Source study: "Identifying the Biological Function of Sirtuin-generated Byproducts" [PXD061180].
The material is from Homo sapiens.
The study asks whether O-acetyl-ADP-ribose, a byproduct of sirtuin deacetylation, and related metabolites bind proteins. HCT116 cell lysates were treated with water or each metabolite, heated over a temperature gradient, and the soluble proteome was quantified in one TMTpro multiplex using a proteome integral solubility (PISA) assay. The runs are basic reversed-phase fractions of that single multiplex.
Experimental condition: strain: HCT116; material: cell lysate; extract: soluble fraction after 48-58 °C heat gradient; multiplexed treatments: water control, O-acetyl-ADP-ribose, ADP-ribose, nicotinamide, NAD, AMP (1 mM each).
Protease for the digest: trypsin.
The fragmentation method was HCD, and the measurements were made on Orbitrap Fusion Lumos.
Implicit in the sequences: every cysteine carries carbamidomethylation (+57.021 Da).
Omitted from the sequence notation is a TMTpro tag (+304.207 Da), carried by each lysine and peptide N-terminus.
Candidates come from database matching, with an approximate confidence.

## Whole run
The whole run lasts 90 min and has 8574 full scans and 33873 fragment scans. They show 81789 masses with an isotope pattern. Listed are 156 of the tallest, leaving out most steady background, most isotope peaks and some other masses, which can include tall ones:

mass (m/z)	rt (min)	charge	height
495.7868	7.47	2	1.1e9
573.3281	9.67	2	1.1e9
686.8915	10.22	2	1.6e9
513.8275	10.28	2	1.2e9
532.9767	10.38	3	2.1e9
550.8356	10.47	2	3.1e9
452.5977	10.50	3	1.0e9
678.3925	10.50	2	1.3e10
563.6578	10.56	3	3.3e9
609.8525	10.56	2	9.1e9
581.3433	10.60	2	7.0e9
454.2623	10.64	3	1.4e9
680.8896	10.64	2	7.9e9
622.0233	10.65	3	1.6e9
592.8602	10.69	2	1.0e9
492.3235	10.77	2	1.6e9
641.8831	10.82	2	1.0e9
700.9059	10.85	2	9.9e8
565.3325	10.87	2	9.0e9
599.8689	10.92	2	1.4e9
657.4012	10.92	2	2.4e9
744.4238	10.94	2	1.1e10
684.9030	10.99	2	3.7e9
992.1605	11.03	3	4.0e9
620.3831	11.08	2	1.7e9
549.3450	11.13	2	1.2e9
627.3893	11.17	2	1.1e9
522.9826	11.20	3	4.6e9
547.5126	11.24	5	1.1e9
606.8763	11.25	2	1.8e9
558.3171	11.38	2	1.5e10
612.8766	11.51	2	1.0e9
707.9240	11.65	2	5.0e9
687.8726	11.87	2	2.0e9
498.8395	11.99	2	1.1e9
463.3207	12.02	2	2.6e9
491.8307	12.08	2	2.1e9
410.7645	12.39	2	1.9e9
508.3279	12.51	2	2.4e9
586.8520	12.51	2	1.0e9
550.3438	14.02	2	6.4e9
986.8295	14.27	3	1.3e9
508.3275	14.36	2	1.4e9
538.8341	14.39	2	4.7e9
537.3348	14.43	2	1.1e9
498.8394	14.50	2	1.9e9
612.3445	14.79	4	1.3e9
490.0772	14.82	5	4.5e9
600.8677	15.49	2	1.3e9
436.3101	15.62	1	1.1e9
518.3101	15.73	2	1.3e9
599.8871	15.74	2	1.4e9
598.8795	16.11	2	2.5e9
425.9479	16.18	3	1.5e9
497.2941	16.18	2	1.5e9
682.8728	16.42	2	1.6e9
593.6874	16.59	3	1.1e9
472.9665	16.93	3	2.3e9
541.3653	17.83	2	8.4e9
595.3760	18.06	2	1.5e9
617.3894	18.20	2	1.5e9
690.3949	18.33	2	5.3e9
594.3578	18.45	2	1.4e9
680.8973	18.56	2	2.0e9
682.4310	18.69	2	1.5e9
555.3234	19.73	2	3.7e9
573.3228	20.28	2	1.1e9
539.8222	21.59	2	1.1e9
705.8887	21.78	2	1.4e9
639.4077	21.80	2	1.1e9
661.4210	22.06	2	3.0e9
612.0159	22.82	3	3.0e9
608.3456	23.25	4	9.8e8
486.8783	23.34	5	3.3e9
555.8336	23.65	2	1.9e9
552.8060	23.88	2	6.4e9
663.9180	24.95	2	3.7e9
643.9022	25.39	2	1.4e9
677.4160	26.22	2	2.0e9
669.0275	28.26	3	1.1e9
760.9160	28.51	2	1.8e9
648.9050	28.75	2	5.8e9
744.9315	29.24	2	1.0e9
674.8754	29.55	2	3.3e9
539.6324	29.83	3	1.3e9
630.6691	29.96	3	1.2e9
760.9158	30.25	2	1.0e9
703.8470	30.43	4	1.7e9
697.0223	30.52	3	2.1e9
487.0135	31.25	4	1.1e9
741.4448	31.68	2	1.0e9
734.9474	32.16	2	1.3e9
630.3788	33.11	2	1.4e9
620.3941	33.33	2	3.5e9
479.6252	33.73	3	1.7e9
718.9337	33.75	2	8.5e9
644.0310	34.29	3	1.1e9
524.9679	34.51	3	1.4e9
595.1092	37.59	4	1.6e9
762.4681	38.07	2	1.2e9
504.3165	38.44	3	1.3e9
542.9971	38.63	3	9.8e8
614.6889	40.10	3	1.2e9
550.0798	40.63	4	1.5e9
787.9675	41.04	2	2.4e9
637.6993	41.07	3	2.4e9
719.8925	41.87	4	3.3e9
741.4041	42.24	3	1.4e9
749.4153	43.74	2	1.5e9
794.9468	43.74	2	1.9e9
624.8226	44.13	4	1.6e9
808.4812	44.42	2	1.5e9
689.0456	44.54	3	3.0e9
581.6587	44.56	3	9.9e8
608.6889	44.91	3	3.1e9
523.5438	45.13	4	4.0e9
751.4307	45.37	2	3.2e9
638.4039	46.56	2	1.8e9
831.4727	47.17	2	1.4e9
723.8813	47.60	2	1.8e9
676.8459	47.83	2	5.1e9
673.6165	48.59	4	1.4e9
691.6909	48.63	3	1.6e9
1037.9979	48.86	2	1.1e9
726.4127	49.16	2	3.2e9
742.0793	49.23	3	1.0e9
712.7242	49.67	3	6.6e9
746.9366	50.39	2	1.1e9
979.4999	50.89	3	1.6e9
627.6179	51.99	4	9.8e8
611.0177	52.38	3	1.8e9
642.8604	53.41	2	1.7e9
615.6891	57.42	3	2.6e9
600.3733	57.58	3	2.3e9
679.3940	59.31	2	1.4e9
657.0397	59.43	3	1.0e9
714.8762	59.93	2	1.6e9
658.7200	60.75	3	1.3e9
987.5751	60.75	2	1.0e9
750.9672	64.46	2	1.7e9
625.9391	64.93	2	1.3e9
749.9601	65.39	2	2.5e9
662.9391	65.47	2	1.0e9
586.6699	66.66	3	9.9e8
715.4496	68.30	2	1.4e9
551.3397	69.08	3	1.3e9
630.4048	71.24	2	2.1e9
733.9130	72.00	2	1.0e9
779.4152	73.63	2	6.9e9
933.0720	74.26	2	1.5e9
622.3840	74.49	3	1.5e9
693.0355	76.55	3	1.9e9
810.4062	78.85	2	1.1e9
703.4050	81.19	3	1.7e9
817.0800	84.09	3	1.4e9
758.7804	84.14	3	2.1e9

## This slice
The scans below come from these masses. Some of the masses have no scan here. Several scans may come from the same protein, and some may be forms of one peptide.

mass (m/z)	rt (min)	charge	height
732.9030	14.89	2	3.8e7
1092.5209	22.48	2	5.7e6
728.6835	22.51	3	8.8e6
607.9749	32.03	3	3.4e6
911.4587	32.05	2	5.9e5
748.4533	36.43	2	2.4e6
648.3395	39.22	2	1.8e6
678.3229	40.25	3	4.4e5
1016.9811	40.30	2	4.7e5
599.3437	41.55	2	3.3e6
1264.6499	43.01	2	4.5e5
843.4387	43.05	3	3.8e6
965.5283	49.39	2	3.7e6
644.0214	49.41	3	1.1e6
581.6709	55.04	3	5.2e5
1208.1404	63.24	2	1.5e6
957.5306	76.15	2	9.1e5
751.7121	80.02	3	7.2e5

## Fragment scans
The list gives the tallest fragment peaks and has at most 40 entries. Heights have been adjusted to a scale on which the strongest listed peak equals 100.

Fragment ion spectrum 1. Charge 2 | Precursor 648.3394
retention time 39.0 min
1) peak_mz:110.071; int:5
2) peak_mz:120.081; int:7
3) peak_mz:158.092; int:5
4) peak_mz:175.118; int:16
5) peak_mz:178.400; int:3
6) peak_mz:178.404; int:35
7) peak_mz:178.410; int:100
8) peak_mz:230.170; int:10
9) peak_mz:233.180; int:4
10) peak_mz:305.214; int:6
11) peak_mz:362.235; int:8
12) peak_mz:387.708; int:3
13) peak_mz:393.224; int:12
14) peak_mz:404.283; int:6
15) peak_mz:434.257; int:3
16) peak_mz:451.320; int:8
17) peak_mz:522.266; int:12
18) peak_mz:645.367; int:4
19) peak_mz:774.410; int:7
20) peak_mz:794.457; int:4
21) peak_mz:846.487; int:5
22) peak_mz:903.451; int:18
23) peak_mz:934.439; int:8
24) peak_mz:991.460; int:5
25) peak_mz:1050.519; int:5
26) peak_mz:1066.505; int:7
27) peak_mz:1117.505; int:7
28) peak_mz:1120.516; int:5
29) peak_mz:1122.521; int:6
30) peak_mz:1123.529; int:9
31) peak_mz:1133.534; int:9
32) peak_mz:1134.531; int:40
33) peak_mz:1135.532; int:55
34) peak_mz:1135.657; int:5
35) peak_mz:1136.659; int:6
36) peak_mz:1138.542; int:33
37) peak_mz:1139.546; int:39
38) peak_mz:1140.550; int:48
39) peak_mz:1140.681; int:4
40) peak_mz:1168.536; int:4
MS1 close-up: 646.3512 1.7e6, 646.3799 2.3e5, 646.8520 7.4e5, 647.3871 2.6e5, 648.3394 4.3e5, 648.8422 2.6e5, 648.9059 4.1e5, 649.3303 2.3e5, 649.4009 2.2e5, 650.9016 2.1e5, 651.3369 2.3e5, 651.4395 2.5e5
Candidate: GPWEEFAR
Probability: 99%
Protein: Protein phosphatase 1 regulatory subunit 15B (PPP1R15B, Q5SWA1)
Interpreted peaks:
1) peak_mz:110.071; int:5; ann:?
2) peak_mz:120.081; int:7; ann:imm(F)
3) peak_mz:158.092; int:5; ann:y1-NH3
4) peak_mz:175.118; int:16; ann:y1
5) peak_mz:178.400; int:3; ann:?
6) peak_mz:178.404; int:35; ann:?
7) peak_mz:178.410; int:100; ann:?
8) peak_mz:230.170; int:10; ann:?
9) peak_mz:233.180; int:4; ann:?
10) peak_mz:305.214; int:6; ann:cleaved tag
11) peak_mz:362.235; int:8; ann:b1
12) peak_mz:387.708; int:3; ann:?
13) peak_mz:393.224; int:12; ann:y3
14) peak_mz:404.283; int:6; ann:?
15) peak_mz:434.257; int:3; ann:?
16) peak_mz:451.320; int:8; ann:?
17) peak_mz:522.266; int:12; ann:y4
18) peak_mz:645.367; int:4; ann:b3
19) peak_mz:774.410; int:7; ann:b4
20) peak_mz:794.457; int:4; ann:?
21) peak_mz:846.487; int:5; ann:?
22) peak_mz:903.451; int:18; ann:b5
23) peak_mz:934.439; int:8; ann:y7
24) peak_mz:991.460; int:5; ann:?
25) peak_mz:1050.519; int:5; ann:b6
26) peak_mz:1066.505; int:7; ann:?
27) peak_mz:1117.505; int:7; ann:?
28) peak_mz:1120.516; int:5; ann:?
29) peak_mz:1122.521; int:6; ann:?
30) peak_mz:1123.529; int:9; ann:?
31) peak_mz:1133.534; int:9; ann:?
32) peak_mz:1134.531; int:40; ann:?
33) peak_mz:1135.532; int:55; ann:?
34) peak_mz:1135.657; int:5; ann:?
35) peak_mz:1136.659; int:6; ann:?
36) peak_mz:1138.542; int:33; ann:?
37) peak_mz:1139.546; int:39; ann:?
38) peak_mz:1140.550; int:48; ann:?
39) peak_mz:1140.681; int:4; ann:?
40) peak_mz:1168.536; int:4; ann:?

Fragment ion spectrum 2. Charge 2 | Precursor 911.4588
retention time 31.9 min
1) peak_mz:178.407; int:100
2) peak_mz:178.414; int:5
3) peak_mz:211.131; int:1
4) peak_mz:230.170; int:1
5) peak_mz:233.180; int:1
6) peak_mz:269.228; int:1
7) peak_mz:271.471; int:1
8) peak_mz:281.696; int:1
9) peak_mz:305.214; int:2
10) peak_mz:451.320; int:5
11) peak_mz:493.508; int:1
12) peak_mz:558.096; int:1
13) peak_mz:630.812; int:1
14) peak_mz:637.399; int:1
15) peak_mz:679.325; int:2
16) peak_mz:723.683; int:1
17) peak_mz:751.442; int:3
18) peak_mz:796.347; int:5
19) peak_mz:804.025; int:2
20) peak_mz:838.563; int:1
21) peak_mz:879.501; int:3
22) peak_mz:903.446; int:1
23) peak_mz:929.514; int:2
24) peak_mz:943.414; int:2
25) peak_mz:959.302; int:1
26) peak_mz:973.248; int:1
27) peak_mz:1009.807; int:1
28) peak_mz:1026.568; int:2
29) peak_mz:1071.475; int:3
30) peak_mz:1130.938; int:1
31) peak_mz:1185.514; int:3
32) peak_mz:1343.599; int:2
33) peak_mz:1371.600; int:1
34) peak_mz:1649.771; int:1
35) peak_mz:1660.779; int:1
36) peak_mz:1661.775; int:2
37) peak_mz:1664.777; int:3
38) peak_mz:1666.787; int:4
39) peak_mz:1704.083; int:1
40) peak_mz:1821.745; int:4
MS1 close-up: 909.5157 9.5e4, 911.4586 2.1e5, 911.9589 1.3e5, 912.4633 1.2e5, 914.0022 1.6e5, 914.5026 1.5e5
Candidate: SCEDFQNWK
Probability: 99%
Protein: E3 ubiquitin-protein ligase RNF31 (RNF31, Q96EP0)
Interpreted peaks:
1) peak_mz:178.407; int:100; ann:?
2) peak_mz:178.414; int:5; ann:?
3) peak_mz:211.131; int:1; ann:?
4) peak_mz:230.170; int:1; ann:?
5) peak_mz:233.180; int:1; ann:?
6) peak_mz:269.228; int:1; ann:?
7) peak_mz:271.471; int:1; ann:?
8) peak_mz:281.696; int:1; ann:?
9) peak_mz:305.214; int:2; ann:cleaved tag
10) peak_mz:451.320; int:5; ann:y1
11) peak_mz:493.508; int:1; ann:?
12) peak_mz:558.096; int:1; ann:?
13) peak_mz:630.812; int:1; ann:?
14) peak_mz:637.399; int:1; ann:y2
15) peak_mz:679.325; int:2; ann:?
16) peak_mz:723.683; int:1; ann:?
17) peak_mz:751.442; int:3; ann:y3
18) peak_mz:796.347; int:5; ann:b4
19) peak_mz:804.025; int:2; ann:?
20) peak_mz:838.563; int:1; ann:?
21) peak_mz:879.501; int:3; ann:y4
22) peak_mz:903.446; int:1; ann:?
23) peak_mz:929.514; int:2; ann:?
24) peak_mz:943.414; int:2; ann:b5
25) peak_mz:959.302; int:1; ann:?
26) peak_mz:973.248; int:1; ann:?
27) peak_mz:1009.807; int:1; ann:?
28) peak_mz:1026.568; int:2; ann:y5
29) peak_mz:1071.475; int:3; ann:b6
30) peak_mz:1130.938; int:1; ann:?
31) peak_mz:1185.514; int:3; ann:b7
32) peak_mz:1343.599; int:2; ann:a8
33) peak_mz:1371.600; int:1; ann:b8
34) peak_mz:1649.771; int:1; ann:?
35) peak_mz:1660.779; int:1; ann:?
36) peak_mz:1661.775; int:2; ann:?
37) peak_mz:1664.777; int:3; ann:?
38) peak_mz:1666.787; int:4; ann:?
39) peak_mz:1704.083; int:1; ann:?
40) peak_mz:1821.745; int:4; ann:?

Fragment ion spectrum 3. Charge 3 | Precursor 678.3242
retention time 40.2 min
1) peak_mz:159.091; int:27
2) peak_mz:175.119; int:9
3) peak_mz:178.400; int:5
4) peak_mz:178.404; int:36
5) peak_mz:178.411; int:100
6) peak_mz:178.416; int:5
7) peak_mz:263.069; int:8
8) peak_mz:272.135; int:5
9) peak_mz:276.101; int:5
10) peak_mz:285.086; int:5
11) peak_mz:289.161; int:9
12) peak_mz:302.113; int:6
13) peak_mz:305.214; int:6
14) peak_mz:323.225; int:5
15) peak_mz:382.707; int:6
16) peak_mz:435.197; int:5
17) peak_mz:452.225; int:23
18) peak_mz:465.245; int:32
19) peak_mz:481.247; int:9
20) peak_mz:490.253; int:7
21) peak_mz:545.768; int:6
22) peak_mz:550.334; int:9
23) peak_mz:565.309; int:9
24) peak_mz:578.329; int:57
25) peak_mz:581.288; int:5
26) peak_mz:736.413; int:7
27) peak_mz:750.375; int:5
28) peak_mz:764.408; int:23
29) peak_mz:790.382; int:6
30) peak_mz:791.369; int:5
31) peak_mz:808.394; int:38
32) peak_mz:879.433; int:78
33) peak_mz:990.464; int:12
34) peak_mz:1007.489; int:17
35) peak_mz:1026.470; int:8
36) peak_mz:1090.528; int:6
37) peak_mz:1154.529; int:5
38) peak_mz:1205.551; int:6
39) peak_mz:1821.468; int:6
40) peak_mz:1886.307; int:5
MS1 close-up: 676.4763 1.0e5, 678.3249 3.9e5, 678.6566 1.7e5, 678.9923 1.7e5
Candidate: CLWDM[+15.9949]QAENIYNR
Probability: 99%
Protein: Cytoplasmic dynein 1 heavy chain 1 (DYNC1H1, Q14204)
Interpreted peaks:
1) peak_mz:159.091; int:27; ann:imm(W)
2) peak_mz:175.119; int:9; ann:y1
3) peak_mz:178.400; int:5; ann:?
4) peak_mz:178.404; int:36; ann:?
5) peak_mz:178.411; int:100; ann:?
6) peak_mz:178.416; int:5; ann:?
7) peak_mz:263.069; int:8; ann:int DM[+15.9949]
8) peak_mz:272.135; int:5; ann:y2-NH3
9) peak_mz:276.101; int:5; ann:int M[+15.9949]Q
10) peak_mz:285.086; int:5; ann:?
11) peak_mz:289.161; int:9; ann:y2
12) peak_mz:302.113; int:6; ann:int WD
13) peak_mz:305.214; int:6; ann:cleaved tag
14) peak_mz:323.225; int:5; ann:?
15) peak_mz:382.707; int:6; ann:?
16) peak_mz:435.197; int:5; ann:y3-NH3
17) peak_mz:452.225; int:23; ann:y3
18) peak_mz:465.245; int:32; ann:b1
19) peak_mz:481.247; int:9; ann:?
20) peak_mz:490.253; int:7; ann:?
21) peak_mz:545.768; int:6; ann:?
22) peak_mz:550.334; int:9; ann:a2
23) peak_mz:565.309; int:9; ann:y4
24) peak_mz:578.329; int:57; ann:b2
25) peak_mz:581.288; int:5; ann:?
26) peak_mz:736.413; int:7; ann:a3
27) peak_mz:750.375; int:5; ann:?
28) peak_mz:764.408; int:23; ann:b3
29) peak_mz:790.382; int:6; ann:y6-H2O
30) peak_mz:791.369; int:5; ann:y6-NH3
31) peak_mz:808.394; int:38; ann:y6
32) peak_mz:879.433; int:78; ann:b4
33) peak_mz:990.464; int:12; ann:y8-NH3
34) peak_mz:1007.489; int:17; ann:y8
35) peak_mz:1026.470; int:8; ann:b5
36) peak_mz:1090.528; int:6; ann:y9-CH4SO
37) peak_mz:1154.529; int:5; ann:b6
38) peak_mz:1205.551; int:6; ann:y10-CH4SO
39) peak_mz:1821.468; int:6; ann:?
40) peak_mz:1886.307; int:5; ann:?

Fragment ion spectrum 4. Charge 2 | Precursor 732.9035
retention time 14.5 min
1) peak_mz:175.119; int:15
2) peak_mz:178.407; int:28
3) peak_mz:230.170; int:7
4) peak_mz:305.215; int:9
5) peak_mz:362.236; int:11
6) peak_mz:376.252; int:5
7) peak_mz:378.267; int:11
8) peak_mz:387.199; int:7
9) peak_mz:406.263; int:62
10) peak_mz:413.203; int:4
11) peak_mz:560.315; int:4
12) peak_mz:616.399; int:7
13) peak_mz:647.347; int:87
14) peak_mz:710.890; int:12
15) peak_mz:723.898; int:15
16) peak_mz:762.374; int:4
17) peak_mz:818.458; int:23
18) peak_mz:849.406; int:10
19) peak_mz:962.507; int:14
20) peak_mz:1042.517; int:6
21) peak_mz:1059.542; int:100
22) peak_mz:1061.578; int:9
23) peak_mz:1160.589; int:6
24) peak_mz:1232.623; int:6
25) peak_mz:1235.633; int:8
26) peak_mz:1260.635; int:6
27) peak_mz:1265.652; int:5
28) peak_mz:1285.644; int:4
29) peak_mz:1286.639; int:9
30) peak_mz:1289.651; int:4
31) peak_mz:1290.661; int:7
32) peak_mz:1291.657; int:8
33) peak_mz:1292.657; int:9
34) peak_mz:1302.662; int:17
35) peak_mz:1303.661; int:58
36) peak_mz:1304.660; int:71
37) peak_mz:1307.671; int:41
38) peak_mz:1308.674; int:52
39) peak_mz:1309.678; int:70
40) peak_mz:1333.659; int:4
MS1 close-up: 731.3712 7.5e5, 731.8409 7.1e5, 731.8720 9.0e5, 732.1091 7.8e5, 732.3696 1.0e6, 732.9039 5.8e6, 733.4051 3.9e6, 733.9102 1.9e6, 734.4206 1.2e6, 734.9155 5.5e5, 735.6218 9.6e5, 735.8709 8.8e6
Candidate: TPLSDSGVTQR
Probability: 99%
Protein: tRNA N6-adenosine threonylcarbamoyltransferase (OSGEP, Q9NPF4)
Interpreted peaks:
1) peak_mz:175.119; int:15; ann:y1
2) peak_mz:178.407; int:28; ann:?
3) peak_mz:230.170; int:7; ann:?
4) peak_mz:305.215; int:9; ann:cleaved tag
5) peak_mz:362.236; int:11; ann:?
6) peak_mz:376.252; int:5; ann:?
7) peak_mz:378.267; int:11; ann:a1
8) peak_mz:387.199; int:7; ann:y3-NH3
9) peak_mz:406.263; int:62; ann:b1
10) peak_mz:413.203; int:4; ann:int PLSD
11) peak_mz:560.315; int:4; ann:y5
12) peak_mz:616.399; int:7; ann:b3
13) peak_mz:647.347; int:87; ann:y6
14) peak_mz:710.890; int:12; ann:?
15) peak_mz:723.898; int:15; ann:parent-H2O²⁺
16) peak_mz:762.374; int:4; ann:y7
17) peak_mz:818.458; int:23; ann:b5
18) peak_mz:849.406; int:10; ann:y8
19) peak_mz:962.507; int:14; ann:b7
20) peak_mz:1042.517; int:6; ann:y10-NH3
21) peak_mz:1059.542; int:100; ann:y10
22) peak_mz:1061.578; int:9; ann:b8
23) peak_mz:1160.589; int:6; ann:?
24) peak_mz:1232.623; int:6; ann:?
25) peak_mz:1235.633; int:8; ann:?
26) peak_mz:1260.635; int:6; ann:?
27) peak_mz:1265.652; int:5; ann:?
28) peak_mz:1285.644; int:4; ann:?
29) peak_mz:1286.639; int:9; ann:?
30) peak_mz:1289.651; int:4; ann:?
31) peak_mz:1290.661; int:7; ann:?
32) peak_mz:1291.657; int:8; ann:?
33) peak_mz:1292.657; int:9; ann:?
34) peak_mz:1302.662; int:17; ann:?
35) peak_mz:1303.661; int:58; ann:?
36) peak_mz:1304.660; int:71; ann:?
37) peak_mz:1307.671; int:41; ann:?
38) peak_mz:1308.674; int:52; ann:?
39) peak_mz:1309.678; int:70; ann:?
40) peak_mz:1333.659; int:4; ann:?

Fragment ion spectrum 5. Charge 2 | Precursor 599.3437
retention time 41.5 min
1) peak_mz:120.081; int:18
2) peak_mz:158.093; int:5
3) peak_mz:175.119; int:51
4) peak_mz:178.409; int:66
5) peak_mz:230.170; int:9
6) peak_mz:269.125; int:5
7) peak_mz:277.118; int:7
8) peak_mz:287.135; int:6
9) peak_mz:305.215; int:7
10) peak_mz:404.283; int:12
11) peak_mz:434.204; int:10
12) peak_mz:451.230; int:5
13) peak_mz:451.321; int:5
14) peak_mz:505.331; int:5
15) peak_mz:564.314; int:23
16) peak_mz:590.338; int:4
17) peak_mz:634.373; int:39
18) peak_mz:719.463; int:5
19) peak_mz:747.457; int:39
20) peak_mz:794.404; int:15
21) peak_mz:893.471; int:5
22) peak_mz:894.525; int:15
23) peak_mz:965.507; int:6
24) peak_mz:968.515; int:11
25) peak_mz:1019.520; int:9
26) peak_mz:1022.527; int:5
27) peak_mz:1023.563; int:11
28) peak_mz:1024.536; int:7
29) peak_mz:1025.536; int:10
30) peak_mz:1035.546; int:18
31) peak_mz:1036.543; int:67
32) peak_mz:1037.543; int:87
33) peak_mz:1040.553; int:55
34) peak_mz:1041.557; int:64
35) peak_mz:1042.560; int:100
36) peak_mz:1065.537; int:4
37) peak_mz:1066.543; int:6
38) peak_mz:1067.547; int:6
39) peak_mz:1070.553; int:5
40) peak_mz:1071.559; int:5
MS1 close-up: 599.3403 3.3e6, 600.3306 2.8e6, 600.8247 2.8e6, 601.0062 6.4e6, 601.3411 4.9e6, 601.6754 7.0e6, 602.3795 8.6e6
Candidate: VTEIFER
Probability: 99%
Protein: TBC1 domain family member 22A (TBC1D22A, Q8WUA7)
Interpreted peaks:
1) peak_mz:120.081; int:18; ann:imm(F)
2) peak_mz:158.093; int:5; ann:y1-NH3
3) peak_mz:175.119; int:51; ann:y1
4) peak_mz:178.409; int:66; ann:?
5) peak_mz:230.170; int:9; ann:?
6) peak_mz:269.125; int:5; ann:?
7) peak_mz:277.118; int:7; ann:?
8) peak_mz:287.135; int:6; ann:y2-NH3
9) peak_mz:305.215; int:7; ann:cleaved tag
10) peak_mz:404.283; int:12; ann:b1
11) peak_mz:434.204; int:10; ann:y3-NH3
12) peak_mz:451.230; int:5; ann:y3
13) peak_mz:451.321; int:5; ann:?
14) peak_mz:505.331; int:5; ann:b2
15) peak_mz:564.314; int:23; ann:y4
16) peak_mz:590.338; int:4; ann:parent-H2O²⁺
17) peak_mz:634.373; int:39; ann:b3
18) peak_mz:719.463; int:5; ann:a4
19) peak_mz:747.457; int:39; ann:b4
20) peak_mz:794.404; int:15; ann:y6
21) peak_mz:893.471; int:5; ann:?
22) peak_mz:894.525; int:15; ann:b5
23) peak_mz:965.507; int:6; ann:?
24) peak_mz:968.515; int:11; ann:?
25) peak_mz:1019.520; int:9; ann:?
26) peak_mz:1022.527; int:5; ann:?
27) peak_mz:1023.563; int:11; ann:b6
28) peak_mz:1024.536; int:7; ann:?
29) peak_mz:1025.536; int:10; ann:?
30) peak_mz:1035.546; int:18; ann:?
31) peak_mz:1036.543; int:67; ann:?
32) peak_mz:1037.543; int:87; ann:?
33) peak_mz:1040.553; int:55; ann:?
34) peak_mz:1041.557; int:64; ann:?
35) peak_mz:1042.560; int:100; ann:?
36) peak_mz:1065.537; int:4; ann:?
37) peak_mz:1066.543; int:6; ann:?
38) peak_mz:1067.547; int:6; ann:?
39) peak_mz:1070.553; int:5; ann:?
40) peak_mz:1071.559; int:5; ann:?

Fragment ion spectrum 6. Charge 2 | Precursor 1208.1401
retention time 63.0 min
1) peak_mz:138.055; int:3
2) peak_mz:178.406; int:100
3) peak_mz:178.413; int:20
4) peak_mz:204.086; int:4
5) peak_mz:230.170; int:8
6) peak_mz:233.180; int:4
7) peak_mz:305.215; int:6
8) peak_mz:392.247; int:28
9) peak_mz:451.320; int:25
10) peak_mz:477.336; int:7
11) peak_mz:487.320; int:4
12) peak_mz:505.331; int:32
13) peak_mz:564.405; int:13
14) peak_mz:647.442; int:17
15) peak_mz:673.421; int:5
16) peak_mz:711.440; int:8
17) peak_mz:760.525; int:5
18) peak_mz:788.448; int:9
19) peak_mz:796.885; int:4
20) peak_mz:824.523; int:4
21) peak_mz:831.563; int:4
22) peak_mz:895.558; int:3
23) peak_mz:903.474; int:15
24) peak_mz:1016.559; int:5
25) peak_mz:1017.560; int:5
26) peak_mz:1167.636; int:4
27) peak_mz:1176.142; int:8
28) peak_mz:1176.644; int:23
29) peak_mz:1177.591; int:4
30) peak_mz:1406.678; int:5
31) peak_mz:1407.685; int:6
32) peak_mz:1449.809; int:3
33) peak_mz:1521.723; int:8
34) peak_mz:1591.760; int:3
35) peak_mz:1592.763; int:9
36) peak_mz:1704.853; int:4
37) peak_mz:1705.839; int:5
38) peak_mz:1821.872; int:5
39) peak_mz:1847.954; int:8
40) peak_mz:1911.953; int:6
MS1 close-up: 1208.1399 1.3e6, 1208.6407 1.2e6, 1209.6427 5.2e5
Candidate: SLPADDLCTENAIM[+15.9949]LK
Probability: 99%
Protein: Cytoplasmic dynein 1 heavy chain 1 (DYNC1H1, Q14204)
Interpreted peaks:
1) peak_mz:138.055; int:3; ann:?
2) peak_mz:178.406; int:100; ann:?
3) peak_mz:178.413; int:20; ann:?
4) peak_mz:204.086; int:4; ann:?
5) peak_mz:230.170; int:8; ann:?
6) peak_mz:233.180; int:4; ann:?
7) peak_mz:305.215; int:6; ann:cleaved tag
8) peak_mz:392.247; int:28; ann:b1
9) peak_mz:451.320; int:25; ann:y1
10) peak_mz:477.336; int:7; ann:a2
11) peak_mz:487.320; int:4; ann:b2-H2O
12) peak_mz:505.331; int:32; ann:b2
13) peak_mz:564.405; int:13; ann:y2
14) peak_mz:647.442; int:17; ann:y3-CH4SO
15) peak_mz:673.421; int:5; ann:b4
16) peak_mz:711.440; int:8; ann:y3
17) peak_mz:760.525; int:5; ann:y4-CH4SO
18) peak_mz:788.448; int:9; ann:b5
19) peak_mz:796.885; int:4; ann:?
20) peak_mz:824.523; int:4; ann:y4
21) peak_mz:831.563; int:4; ann:y5-CH4SO
22) peak_mz:895.558; int:3; ann:y5
23) peak_mz:903.474; int:15; ann:b6
24) peak_mz:1016.559; int:5; ann:b7
25) peak_mz:1017.560; int:5; ann:b7+i
26) peak_mz:1167.636; int:4; ann:?
27) peak_mz:1176.142; int:8; ann:parent-CH4SO²⁺
28) peak_mz:1176.644; int:23; ann:parent-CH4SO²⁺+i
29) peak_mz:1177.591; int:4; ann:?
30) peak_mz:1406.678; int:5; ann:b10
31) peak_mz:1407.685; int:6; ann:b10+i
32) peak_mz:1449.809; int:3; ann:?
33) peak_mz:1521.723; int:8; ann:?
34) peak_mz:1591.760; int:3; ann:b12
35) peak_mz:1592.763; int:9; ann:?
36) peak_mz:1704.853; int:4; ann:b13
37) peak_mz:1705.839; int:5; ann:?
38) peak_mz:1821.872; int:5; ann:?
39) peak_mz:1847.954; int:8; ann:?
40) peak_mz:1911.953; int:6; ann:?

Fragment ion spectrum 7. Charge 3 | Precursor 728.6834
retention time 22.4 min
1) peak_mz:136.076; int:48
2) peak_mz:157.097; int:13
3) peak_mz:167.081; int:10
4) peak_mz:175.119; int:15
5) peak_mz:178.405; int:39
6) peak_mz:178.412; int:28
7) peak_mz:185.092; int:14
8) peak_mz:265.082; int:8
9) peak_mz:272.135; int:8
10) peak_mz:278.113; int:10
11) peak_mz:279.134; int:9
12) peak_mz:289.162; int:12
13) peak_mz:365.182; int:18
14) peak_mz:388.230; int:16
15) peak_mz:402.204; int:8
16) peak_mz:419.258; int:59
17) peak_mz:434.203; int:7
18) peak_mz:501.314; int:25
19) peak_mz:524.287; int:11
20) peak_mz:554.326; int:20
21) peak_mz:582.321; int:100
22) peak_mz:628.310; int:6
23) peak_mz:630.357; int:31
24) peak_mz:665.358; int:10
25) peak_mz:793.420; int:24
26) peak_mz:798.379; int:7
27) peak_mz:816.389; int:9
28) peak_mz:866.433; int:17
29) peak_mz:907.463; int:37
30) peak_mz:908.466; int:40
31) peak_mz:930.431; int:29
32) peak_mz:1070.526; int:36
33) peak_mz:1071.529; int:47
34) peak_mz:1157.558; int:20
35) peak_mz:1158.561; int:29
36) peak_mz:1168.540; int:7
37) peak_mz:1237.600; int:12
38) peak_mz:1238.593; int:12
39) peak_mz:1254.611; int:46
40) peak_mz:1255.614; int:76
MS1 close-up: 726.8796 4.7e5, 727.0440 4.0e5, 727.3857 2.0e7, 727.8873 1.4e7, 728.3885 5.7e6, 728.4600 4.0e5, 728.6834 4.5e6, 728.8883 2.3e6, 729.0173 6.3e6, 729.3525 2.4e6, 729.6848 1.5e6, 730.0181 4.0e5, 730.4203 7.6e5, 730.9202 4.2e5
Candidate: NYM[+15.9949]SNPSYNYEIVNR
Probability: 99%
Protein: Cytoplasmic dynein 1 heavy chain 1 (DYNC1H1, Q14204)
Interpreted peaks:
1) peak_mz:136.076; int:48; ann:imm(Y)
2) peak_mz:157.097; int:13; ann:int PS-CO
3) peak_mz:167.081; int:10; ann:int PS-H2O
4) peak_mz:175.119; int:15; ann:y1
5) peak_mz:178.405; int:39; ann:?
6) peak_mz:178.412; int:28; ann:?
7) peak_mz:185.092; int:14; ann:int PS
8) peak_mz:265.082; int:8; ann:?
9) peak_mz:272.135; int:8; ann:y2-NH3
10) peak_mz:278.113; int:10; ann:int YN
11) peak_mz:279.134; int:9; ann:?
12) peak_mz:289.162; int:12; ann:y2
13) peak_mz:365.182; int:18; ann:?
14) peak_mz:388.230; int:16; ann:y3
15) peak_mz:402.204; int:8; ann:?
16) peak_mz:419.258; int:59; ann:b1
17) peak_mz:434.203; int:7; ann:?
18) peak_mz:501.314; int:25; ann:y4
19) peak_mz:524.287; int:11; ann:?
20) peak_mz:554.326; int:20; ann:a2
21) peak_mz:582.321; int:100; ann:b2
22) peak_mz:628.310; int:6; ann:?
23) peak_mz:630.357; int:31; ann:y5
24) peak_mz:665.358; int:10; ann:b3-CH4SO
25) peak_mz:793.420; int:24; ann:y6
26) peak_mz:798.379; int:7; ann:b4-H2O
27) peak_mz:816.389; int:9; ann:b4
28) peak_mz:866.433; int:17; ann:b5-CH4SO
29) peak_mz:907.463; int:37; ann:y7
30) peak_mz:908.466; int:40; ann:y7+i
31) peak_mz:930.431; int:29; ann:b5
32) peak_mz:1070.526; int:36; ann:y8
33) peak_mz:1071.529; int:47; ann:y8+i
34) peak_mz:1157.558; int:20; ann:y9
35) peak_mz:1158.561; int:29; ann:y9+i
36) peak_mz:1168.540; int:7; ann:?
37) peak_mz:1237.600; int:12; ann:?
38) peak_mz:1238.593; int:12; ann:?
39) peak_mz:1254.611; int:46; ann:y10
40) peak_mz:1255.614; int:76; ann:?

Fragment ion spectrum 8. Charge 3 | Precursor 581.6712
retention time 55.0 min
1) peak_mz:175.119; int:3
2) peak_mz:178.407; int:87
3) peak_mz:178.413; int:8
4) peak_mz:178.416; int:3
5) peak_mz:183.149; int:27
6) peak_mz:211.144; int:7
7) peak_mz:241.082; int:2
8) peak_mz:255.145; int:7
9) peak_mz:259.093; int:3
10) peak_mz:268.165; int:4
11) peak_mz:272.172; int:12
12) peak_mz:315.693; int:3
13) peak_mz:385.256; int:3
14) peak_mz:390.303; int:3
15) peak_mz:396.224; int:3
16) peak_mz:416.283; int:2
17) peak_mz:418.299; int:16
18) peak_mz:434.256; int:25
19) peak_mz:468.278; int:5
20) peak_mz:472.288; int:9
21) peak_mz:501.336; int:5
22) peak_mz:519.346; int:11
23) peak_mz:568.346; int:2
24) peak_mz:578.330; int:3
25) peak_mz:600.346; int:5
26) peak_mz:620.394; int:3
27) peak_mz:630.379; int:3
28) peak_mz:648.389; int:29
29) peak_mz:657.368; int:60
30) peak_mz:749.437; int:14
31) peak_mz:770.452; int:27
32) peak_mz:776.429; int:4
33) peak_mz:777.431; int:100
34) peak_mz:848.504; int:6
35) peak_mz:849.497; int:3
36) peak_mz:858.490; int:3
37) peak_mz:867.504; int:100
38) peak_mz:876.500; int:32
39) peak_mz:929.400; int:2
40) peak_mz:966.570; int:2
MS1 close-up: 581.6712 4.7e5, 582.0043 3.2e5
Candidate: LTEEVPLGQSIPR
Probability: 99%
Protein: E3 ubiquitin-protein ligase RNF31 (RNF31, Q96EP0)
Interpreted peaks:
1) peak_mz:175.119; int:3; ann:y1
2) peak_mz:178.407; int:87; ann:?
3) peak_mz:178.413; int:8; ann:?
4) peak_mz:178.416; int:3; ann:?
5) peak_mz:183.149; int:27; ann:int PL-CO
6) peak_mz:211.144; int:7; ann:int PL
7) peak_mz:241.082; int:2; ann:int EE-H2O
8) peak_mz:255.145; int:7; ann:y2-NH3
9) peak_mz:259.093; int:3; ann:int EE
10) peak_mz:268.165; int:4; ann:int PLG
11) peak_mz:272.172; int:12; ann:y2
12) peak_mz:315.693; int:3; ann:?
13) peak_mz:385.256; int:3; ann:y3
14) peak_mz:390.303; int:3; ann:a1
15) peak_mz:396.224; int:3; ann:int PLGQ
16) peak_mz:416.283; int:2; ann:?
17) peak_mz:418.299; int:16; ann:b1
18) peak_mz:434.256; int:25; ann:y8²⁺
19) peak_mz:468.278; int:5; ann:?
20) peak_mz:472.288; int:9; ann:y4
21) peak_mz:501.336; int:5; ann:b2-H2O
22) peak_mz:519.346; int:11; ann:b2
23) peak_mz:568.346; int:2; ann:?
24) peak_mz:578.330; int:3; ann:?
25) peak_mz:600.346; int:5; ann:y5
26) peak_mz:620.394; int:3; ann:a3
27) peak_mz:630.379; int:3; ann:b3-H2O
28) peak_mz:648.389; int:29; ann:b3
29) peak_mz:657.368; int:60; ann:y6
30) peak_mz:749.437; int:14; ann:a4
31) peak_mz:770.452; int:27; ann:y7
32) peak_mz:776.429; int:4; ann:?
33) peak_mz:777.431; int:100; ann:b4
34) peak_mz:848.504; int:6; ann:a5
35) peak_mz:849.497; int:3; ann:y8-H2O
36) peak_mz:858.490; int:3; ann:b5-H2O
37) peak_mz:867.504; int:100; ann:y8
38) peak_mz:876.500; int:32; ann:b5
39) peak_mz:929.400; int:2; ann:?
40) peak_mz:966.570; int:2; ann:y9

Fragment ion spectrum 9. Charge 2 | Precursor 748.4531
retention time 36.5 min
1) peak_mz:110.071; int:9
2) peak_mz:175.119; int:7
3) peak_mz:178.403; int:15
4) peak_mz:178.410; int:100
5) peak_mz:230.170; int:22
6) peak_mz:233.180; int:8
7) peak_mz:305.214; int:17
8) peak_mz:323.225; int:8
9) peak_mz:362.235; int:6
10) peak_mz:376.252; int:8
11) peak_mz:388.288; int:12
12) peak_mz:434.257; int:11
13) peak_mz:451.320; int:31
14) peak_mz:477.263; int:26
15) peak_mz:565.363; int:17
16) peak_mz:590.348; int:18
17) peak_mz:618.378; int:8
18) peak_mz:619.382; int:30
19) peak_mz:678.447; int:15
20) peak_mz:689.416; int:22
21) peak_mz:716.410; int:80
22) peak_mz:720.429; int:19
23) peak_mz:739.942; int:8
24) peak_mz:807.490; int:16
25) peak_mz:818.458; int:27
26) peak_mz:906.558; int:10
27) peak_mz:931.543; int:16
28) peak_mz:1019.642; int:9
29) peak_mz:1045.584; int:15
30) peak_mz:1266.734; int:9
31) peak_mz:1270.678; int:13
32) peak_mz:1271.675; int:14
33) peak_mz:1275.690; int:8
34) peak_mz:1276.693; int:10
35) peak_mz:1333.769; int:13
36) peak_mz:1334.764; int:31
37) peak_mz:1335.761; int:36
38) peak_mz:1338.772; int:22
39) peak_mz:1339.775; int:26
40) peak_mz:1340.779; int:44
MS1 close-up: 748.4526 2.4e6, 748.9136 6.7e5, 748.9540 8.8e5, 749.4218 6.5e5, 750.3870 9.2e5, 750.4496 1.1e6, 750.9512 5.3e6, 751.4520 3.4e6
Candidate: GDIVELNK
Probability: 99%
Protein: Colorectal mutant cancer protein (MCC, P23508)
Interpreted peaks:
1) peak_mz:110.071; int:9; ann:?
2) peak_mz:175.119; int:7; ann:?
3) peak_mz:178.403; int:15; ann:?
4) peak_mz:178.410; int:100; ann:?
5) peak_mz:230.170; int:22; ann:?
6) peak_mz:233.180; int:8; ann:?
7) peak_mz:305.214; int:17; ann:cleaved tag
8) peak_mz:323.225; int:8; ann:?
9) peak_mz:362.235; int:6; ann:b1
10) peak_mz:376.252; int:8; ann:?
11) peak_mz:388.288; int:12; ann:?
12) peak_mz:434.257; int:11; ann:?
13) peak_mz:451.320; int:31; ann:y1
14) peak_mz:477.263; int:26; ann:b2
15) peak_mz:565.363; int:17; ann:y2
16) peak_mz:590.348; int:18; ann:b3
17) peak_mz:618.378; int:8; ann:?
18) peak_mz:619.382; int:30; ann:?
19) peak_mz:678.447; int:15; ann:y3
20) peak_mz:689.416; int:22; ann:b4
21) peak_mz:716.410; int:80; ann:?
22) peak_mz:720.429; int:19; ann:?
23) peak_mz:739.942; int:8; ann:parent-NH3²⁺
24) peak_mz:807.490; int:16; ann:y4
25) peak_mz:818.458; int:27; ann:b5
26) peak_mz:906.558; int:10; ann:y5
27) peak_mz:931.543; int:16; ann:b6
28) peak_mz:1019.642; int:9; ann:y6
29) peak_mz:1045.584; int:15; ann:b7
30) peak_mz:1266.734; int:9; ann:?
31) peak_mz:1270.678; int:13; ann:?
32) peak_mz:1271.675; int:14; ann:?
33) peak_mz:1275.690; int:8; ann:?
34) peak_mz:1276.693; int:10; ann:?
35) peak_mz:1333.769; int:13; ann:?
36) peak_mz:1334.764; int:31; ann:?
37) peak_mz:1335.761; int:36; ann:?
38) peak_mz:1338.772; int:22; ann:?
39) peak_mz:1339.775; int:26; ann:?
40) peak_mz:1340.779; int:44; ann:?

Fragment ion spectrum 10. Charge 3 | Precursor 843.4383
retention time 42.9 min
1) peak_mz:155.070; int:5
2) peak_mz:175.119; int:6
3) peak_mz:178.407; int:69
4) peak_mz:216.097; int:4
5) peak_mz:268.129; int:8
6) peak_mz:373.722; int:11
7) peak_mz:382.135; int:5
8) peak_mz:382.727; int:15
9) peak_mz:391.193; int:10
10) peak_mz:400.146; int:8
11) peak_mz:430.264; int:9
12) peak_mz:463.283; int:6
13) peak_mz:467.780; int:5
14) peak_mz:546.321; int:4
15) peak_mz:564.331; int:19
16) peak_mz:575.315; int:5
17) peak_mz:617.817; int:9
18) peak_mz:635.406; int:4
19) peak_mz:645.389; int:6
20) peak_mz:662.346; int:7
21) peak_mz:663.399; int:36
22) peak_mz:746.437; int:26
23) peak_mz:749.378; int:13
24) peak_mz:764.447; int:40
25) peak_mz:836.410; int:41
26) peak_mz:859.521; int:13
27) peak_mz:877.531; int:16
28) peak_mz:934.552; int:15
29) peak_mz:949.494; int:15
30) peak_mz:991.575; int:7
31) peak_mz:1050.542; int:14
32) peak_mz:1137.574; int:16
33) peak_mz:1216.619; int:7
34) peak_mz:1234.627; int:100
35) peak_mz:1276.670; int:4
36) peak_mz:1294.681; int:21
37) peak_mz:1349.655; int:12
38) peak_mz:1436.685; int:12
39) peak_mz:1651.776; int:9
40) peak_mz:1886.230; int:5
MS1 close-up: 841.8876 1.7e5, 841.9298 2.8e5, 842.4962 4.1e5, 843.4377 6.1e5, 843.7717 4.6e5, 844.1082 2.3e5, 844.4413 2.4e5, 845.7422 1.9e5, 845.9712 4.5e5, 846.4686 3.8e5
Candidate: SATVTLGGTSDPSTLSSSALSER
Probability: 99%
Protein: TBC1 domain family member 22A (TBC1D22A, Q8WUA7)
Interpreted peaks:
1) peak_mz:155.070; int:5; ann:?
2) peak_mz:175.119; int:6; ann:y1
3) peak_mz:178.407; int:69; ann:?
4) peak_mz:216.097; int:4; ann:int GGT
5) peak_mz:268.129; int:8; ann:?
6) peak_mz:373.722; int:11; ann:?
7) peak_mz:382.135; int:5; ann:?
8) peak_mz:382.727; int:15; ann:?
9) peak_mz:391.193; int:10; ann:y3
10) peak_mz:400.146; int:8; ann:?
11) peak_mz:430.264; int:9; ann:?
12) peak_mz:463.283; int:6; ann:b2
13) peak_mz:467.780; int:5; ann:?
14) peak_mz:546.321; int:4; ann:b3-H2O
15) peak_mz:564.331; int:19; ann:b3
16) peak_mz:575.315; int:5; ann:y5
17) peak_mz:617.817; int:9; ann:y12²⁺
18) peak_mz:635.406; int:4; ann:a4
19) peak_mz:645.389; int:6; ann:b4-H2O
20) peak_mz:662.346; int:7; ann:y6
21) peak_mz:663.399; int:36; ann:b4
22) peak_mz:746.437; int:26; ann:b5-H2O
23) peak_mz:749.378; int:13; ann:y7
24) peak_mz:764.447; int:40; ann:b5
25) peak_mz:836.410; int:41; ann:y8
26) peak_mz:859.521; int:13; ann:b6-H2O
27) peak_mz:877.531; int:16; ann:b6
28) peak_mz:934.552; int:15; ann:b7
29) peak_mz:949.494; int:15; ann:y9
30) peak_mz:991.575; int:7; ann:b8
31) peak_mz:1050.542; int:14; ann:y10
32) peak_mz:1137.574; int:16; ann:y11
33) peak_mz:1216.619; int:7; ann:y12-H2O
34) peak_mz:1234.627; int:100; ann:y12
35) peak_mz:1276.670; int:4; ann:b11-H2O
36) peak_mz:1294.681; int:21; ann:b11
37) peak_mz:1349.655; int:12; ann:y13
38) peak_mz:1436.685; int:12; ann:y14
39) peak_mz:1651.776; int:9; ann:y17
40) peak_mz:1886.230; int:5; ann:?

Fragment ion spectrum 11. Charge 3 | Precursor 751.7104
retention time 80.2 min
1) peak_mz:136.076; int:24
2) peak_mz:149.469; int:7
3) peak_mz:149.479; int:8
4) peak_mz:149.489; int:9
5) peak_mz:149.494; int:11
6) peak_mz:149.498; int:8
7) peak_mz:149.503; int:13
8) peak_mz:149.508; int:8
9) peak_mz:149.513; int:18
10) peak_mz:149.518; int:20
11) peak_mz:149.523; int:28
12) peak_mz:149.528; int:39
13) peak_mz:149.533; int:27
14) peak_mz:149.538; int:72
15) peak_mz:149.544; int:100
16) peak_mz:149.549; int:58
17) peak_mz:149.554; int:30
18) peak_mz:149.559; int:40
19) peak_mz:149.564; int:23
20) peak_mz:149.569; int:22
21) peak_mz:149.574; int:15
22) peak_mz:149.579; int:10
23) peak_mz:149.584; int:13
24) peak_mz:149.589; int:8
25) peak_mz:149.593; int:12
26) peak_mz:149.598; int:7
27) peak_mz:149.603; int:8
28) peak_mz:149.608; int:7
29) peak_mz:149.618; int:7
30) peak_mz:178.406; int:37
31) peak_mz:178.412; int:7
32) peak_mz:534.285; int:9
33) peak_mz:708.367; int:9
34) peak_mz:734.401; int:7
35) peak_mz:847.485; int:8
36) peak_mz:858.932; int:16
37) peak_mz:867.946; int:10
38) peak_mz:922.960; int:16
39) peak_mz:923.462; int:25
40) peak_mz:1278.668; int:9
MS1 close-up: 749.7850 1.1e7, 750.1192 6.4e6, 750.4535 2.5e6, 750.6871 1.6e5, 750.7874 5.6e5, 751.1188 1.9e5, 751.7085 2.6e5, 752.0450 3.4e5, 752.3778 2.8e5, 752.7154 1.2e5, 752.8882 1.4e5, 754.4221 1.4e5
Candidate: NDLSICGTLHSVDQYLN
Probability: 80%
Protein: U6 snRNA-associated Sm-like protein LSm2 (LSM2, Q9Y333), if the peptide is right
Interpreted peaks:
1) peak_mz:136.076; int:24; ann:imm(Y)
2) peak_mz:149.469; int:7; ann:?
3) peak_mz:149.479; int:8; ann:?
4) peak_mz:149.489; int:9; ann:?
5) peak_mz:149.494; int:11; ann:?
6) peak_mz:149.498; int:8; ann:?
7) peak_mz:149.503; int:13; ann:?
8) peak_mz:149.508; int:8; ann:?
9) peak_mz:149.513; int:18; ann:?
10) peak_mz:149.518; int:20; ann:?
11) peak_mz:149.523; int:28; ann:?
12) peak_mz:149.528; int:39; ann:?
13) peak_mz:149.533; int:27; ann:?
14) peak_mz:149.538; int:72; ann:?
15) peak_mz:149.544; int:100; ann:?
16) peak_mz:149.549; int:58; ann:?
17) peak_mz:149.554; int:30; ann:?
18) peak_mz:149.559; int:40; ann:?
19) peak_mz:149.564; int:23; ann:?
20) peak_mz:149.569; int:22; ann:?
21) peak_mz:149.574; int:15; ann:?
22) peak_mz:149.579; int:10; ann:?
23) peak_mz:149.584; int:13; ann:?
24) peak_mz:149.589; int:8; ann:?
25) peak_mz:149.593; int:12; ann:?
26) peak_mz:149.598; int:7; ann:?
27) peak_mz:149.603; int:8; ann:?
28) peak_mz:149.608; int:7; ann:?
29) peak_mz:149.618; int:7; ann:?
30) peak_mz:178.406; int:37; ann:?
31) peak_mz:178.412; int:7; ann:?
32) peak_mz:534.285; int:9; ann:b2
33) peak_mz:708.367; int:9; ann:b10²⁺
34) peak_mz:734.401; int:7; ann:b4
35) peak_mz:847.485; int:8; ann:b5
36) peak_mz:858.932; int:16; ann:b13²⁺
37) peak_mz:867.946; int:10; ann:?
38) peak_mz:922.960; int:16; ann:b14²⁺
39) peak_mz:923.462; int:25; ann:b14²⁺+i
40) peak_mz:1278.668; int:9; ann:b9

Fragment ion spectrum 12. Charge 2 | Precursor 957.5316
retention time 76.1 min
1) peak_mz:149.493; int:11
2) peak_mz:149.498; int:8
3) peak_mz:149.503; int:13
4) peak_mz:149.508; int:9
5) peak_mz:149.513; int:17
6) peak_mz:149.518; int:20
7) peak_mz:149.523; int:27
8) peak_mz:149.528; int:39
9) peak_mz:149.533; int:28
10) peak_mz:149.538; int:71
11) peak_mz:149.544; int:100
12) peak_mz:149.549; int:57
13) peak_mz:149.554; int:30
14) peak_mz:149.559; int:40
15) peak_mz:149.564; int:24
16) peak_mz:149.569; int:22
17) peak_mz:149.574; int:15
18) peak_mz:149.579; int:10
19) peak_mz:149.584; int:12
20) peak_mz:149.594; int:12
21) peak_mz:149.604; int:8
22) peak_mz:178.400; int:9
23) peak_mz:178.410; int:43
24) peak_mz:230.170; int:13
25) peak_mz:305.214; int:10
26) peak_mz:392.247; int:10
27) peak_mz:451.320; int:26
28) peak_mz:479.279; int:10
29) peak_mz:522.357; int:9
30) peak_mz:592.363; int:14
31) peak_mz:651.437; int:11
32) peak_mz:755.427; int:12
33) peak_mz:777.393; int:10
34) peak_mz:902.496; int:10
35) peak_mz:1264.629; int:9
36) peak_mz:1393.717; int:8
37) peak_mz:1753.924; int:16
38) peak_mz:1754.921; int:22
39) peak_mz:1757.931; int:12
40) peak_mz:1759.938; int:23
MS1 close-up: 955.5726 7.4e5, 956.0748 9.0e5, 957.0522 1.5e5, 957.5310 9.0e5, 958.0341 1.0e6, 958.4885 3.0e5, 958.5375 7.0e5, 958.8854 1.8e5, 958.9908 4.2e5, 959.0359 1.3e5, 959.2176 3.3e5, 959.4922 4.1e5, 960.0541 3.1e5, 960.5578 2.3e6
Candidate: SSIYFTMESLK
Probability: 90%
Protein: Cytoplasmic dynein 1 heavy chain 1 (DYNC1H1, Q14204)
Interpreted peaks:
1) peak_mz:149.493; int:11; ann:?
2) peak_mz:149.498; int:8; ann:?
3) peak_mz:149.503; int:13; ann:?
4) peak_mz:149.508; int:9; ann:?
5) peak_mz:149.513; int:17; ann:?
6) peak_mz:149.518; int:20; ann:?
7) peak_mz:149.523; int:27; ann:?
8) peak_mz:149.528; int:39; ann:?
9) peak_mz:149.533; int:28; ann:?
10) peak_mz:149.538; int:71; ann:?
11) peak_mz:149.544; int:100; ann:?
12) peak_mz:149.549; int:57; ann:?
13) peak_mz:149.554; int:30; ann:?
14) peak_mz:149.559; int:40; ann:?
15) peak_mz:149.564; int:24; ann:?
16) peak_mz:149.569; int:22; ann:?
17) peak_mz:149.574; int:15; ann:?
18) peak_mz:149.579; int:10; ann:?
19) peak_mz:149.584; int:12; ann:?
20) peak_mz:149.594; int:12; ann:?
21) peak_mz:149.604; int:8; ann:?
22) peak_mz:178.400; int:9; ann:?
23) peak_mz:178.410; int:43; ann:?
24) peak_mz:230.170; int:13; ann:?
25) peak_mz:305.214; int:10; ann:cleaved tag
26) peak_mz:392.247; int:10; ann:b1
27) peak_mz:451.320; int:26; ann:y1
28) peak_mz:479.279; int:10; ann:b2
29) peak_mz:522.357; int:9; ann:?
30) peak_mz:592.363; int:14; ann:b3
31) peak_mz:651.437; int:11; ann:y3
32) peak_mz:755.427; int:12; ann:b4
33) peak_mz:777.393; int:10; ann:?
34) peak_mz:902.496; int:10; ann:b5
35) peak_mz:1264.629; int:9; ann:?
36) peak_mz:1393.717; int:8; ann:?
37) peak_mz:1753.924; int:16; ann:?
38) peak_mz:1754.921; int:22; ann:?
39) peak_mz:1757.931; int:12; ann:?
40) peak_mz:1759.938; int:23; ann:?

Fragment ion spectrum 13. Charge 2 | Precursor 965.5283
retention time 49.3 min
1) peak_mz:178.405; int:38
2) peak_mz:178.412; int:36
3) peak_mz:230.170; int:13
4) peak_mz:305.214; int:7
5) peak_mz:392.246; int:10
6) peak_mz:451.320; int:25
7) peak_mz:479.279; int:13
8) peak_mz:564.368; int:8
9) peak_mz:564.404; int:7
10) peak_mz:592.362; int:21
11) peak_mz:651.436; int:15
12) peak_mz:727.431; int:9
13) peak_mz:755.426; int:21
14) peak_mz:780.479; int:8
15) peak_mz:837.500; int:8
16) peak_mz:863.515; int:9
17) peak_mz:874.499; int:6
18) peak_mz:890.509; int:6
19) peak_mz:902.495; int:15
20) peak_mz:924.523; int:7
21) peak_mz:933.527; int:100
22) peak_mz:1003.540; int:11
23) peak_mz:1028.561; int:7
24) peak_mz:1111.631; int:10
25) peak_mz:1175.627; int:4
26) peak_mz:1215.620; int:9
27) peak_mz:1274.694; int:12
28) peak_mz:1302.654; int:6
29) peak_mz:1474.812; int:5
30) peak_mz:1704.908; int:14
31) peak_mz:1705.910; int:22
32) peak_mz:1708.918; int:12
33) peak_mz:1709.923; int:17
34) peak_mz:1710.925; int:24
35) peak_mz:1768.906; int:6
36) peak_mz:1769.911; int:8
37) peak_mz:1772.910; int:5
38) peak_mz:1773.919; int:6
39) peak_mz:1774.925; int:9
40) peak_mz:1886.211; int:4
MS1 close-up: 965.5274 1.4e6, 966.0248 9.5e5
Compared with scan 12, this peptide measures about 15.99 Da heavier. The peaks in common include that scan's b1, b2, b3, b4, b5, y1 and y3.
Candidate: SSIYFTM[+15.9949]ESLK
Probability: 99%
Protein: Cytoplasmic dynein 1 heavy chain 1 (DYNC1H1, Q14204)
Interpreted peaks:
1) peak_mz:178.405; int:38; ann:?
2) peak_mz:178.412; int:36; ann:?
3) peak_mz:230.170; int:13; ann:?
4) peak_mz:305.214; int:7; ann:cleaved tag
5) peak_mz:392.246; int:10; ann:b1
6) peak_mz:451.320; int:25; ann:y1
7) peak_mz:479.279; int:13; ann:b2
8) peak_mz:564.368; int:8; ann:a3
9) peak_mz:564.404; int:7; ann:y2
10) peak_mz:592.362; int:21; ann:b3
11) peak_mz:651.436; int:15; ann:y3
12) peak_mz:727.431; int:9; ann:a4
13) peak_mz:755.426; int:21; ann:b4
14) peak_mz:780.479; int:8; ann:y4
15) peak_mz:837.500; int:8; ann:?
16) peak_mz:863.515; int:9; ann:y5-CH4SO
17) peak_mz:874.499; int:6; ann:a5
18) peak_mz:890.509; int:6; ann:?
19) peak_mz:902.495; int:15; ann:b5
20) peak_mz:924.523; int:7; ann:?
21) peak_mz:933.527; int:100; ann:parent-CH4SO²⁺
22) peak_mz:1003.540; int:11; ann:b6
23) peak_mz:1028.561; int:7; ann:y6
24) peak_mz:1111.631; int:10; ann:y7-CH4SO
25) peak_mz:1175.627; int:4; ann:y7
26) peak_mz:1215.620; int:9; ann:b8-CH4SO
27) peak_mz:1274.694; int:12; ann:y8-CH4SO
28) peak_mz:1302.654; int:6; ann:b9-CH4SO
29) peak_mz:1474.812; int:5; ann:y10-CH4SO
30) peak_mz:1704.908; int:14; ann:?
31) peak_mz:1705.910; int:22; ann:?
32) peak_mz:1708.918; int:12; ann:?
33) peak_mz:1709.923; int:17; ann:?
34) peak_mz:1710.925; int:24; ann:?
35) peak_mz:1768.906; int:6; ann:?
36) peak_mz:1769.911; int:8; ann:?
37) peak_mz:1772.910; int:5; ann:?
38) peak_mz:1773.919; int:6; ann:?
39) peak_mz:1774.925; int:9; ann:?
40) peak_mz:1886.211; int:4; ann:?

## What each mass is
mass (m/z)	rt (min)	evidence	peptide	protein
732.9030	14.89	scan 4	TPLSDSGVTQR	OSGEP
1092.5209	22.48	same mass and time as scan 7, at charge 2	NYM[+15.9949]SNPSYNYEIVNR	DYNC1H1
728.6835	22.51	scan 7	NYM[+15.9949]SNPSYNYEIVNR	DYNC1H1
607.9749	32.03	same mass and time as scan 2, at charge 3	SCEDFQNWK	RNF31
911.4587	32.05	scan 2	SCEDFQNWK	RNF31
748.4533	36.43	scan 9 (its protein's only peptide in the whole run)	GDIVELNK	MCC (rests on one peptide)
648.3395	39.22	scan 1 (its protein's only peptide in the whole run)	GPWEEFAR	PPP1R15B (rests on one peptide)
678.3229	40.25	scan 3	CLWDM[+15.9949]QAENIYNR	DYNC1H1
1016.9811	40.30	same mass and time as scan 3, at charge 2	CLWDM[+15.9949]QAENIYNR	DYNC1H1
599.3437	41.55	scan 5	VTEIFER	TBC1D22A
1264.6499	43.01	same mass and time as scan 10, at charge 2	SATVTLGGTSDPSTLSSSALSER	TBC1D22A
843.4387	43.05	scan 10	SATVTLGGTSDPSTLSSSALSER	TBC1D22A
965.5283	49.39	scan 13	SSIYFTM[+15.9949]ESLK	DYNC1H1
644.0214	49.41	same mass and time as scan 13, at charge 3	SSIYFTM[+15.9949]ESLK	DYNC1H1
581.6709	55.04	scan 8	LTEEVPLGQSIPR	RNF31
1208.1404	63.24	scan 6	SLPADDLCTENAIM[+15.9949]LK	DYNC1H1
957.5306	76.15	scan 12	SSIYFTMESLK	DYNC1H1
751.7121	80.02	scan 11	NDLSICGTLHSVDQYLN (uncertain)	LSM2, if the peptide is right

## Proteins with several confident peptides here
- Scans 2 and 8: 2 peptides of E3 ubiquitin-protein ligase RNF31 (RNF31, Q96EP0). These scans cover residues 840-848 and 1057-1069 of its 1072 residues.
- Scans 3, 6, 7, 12 and 13: 4 peptides of Cytoplasmic dynein 1 heavy chain 1 (DYNC1H1, Q14204). These scans cover residues 1059-1071, 3370-3384, 3566-3581 and 3809-3819 of its 4646 residues.
- Scans 5 and 10: 2 peptides of TBC1 domain family member 22A (TBC1D22A, Q8WUA7). These scans cover residues 171-193 and 298-304 of its 517 residues.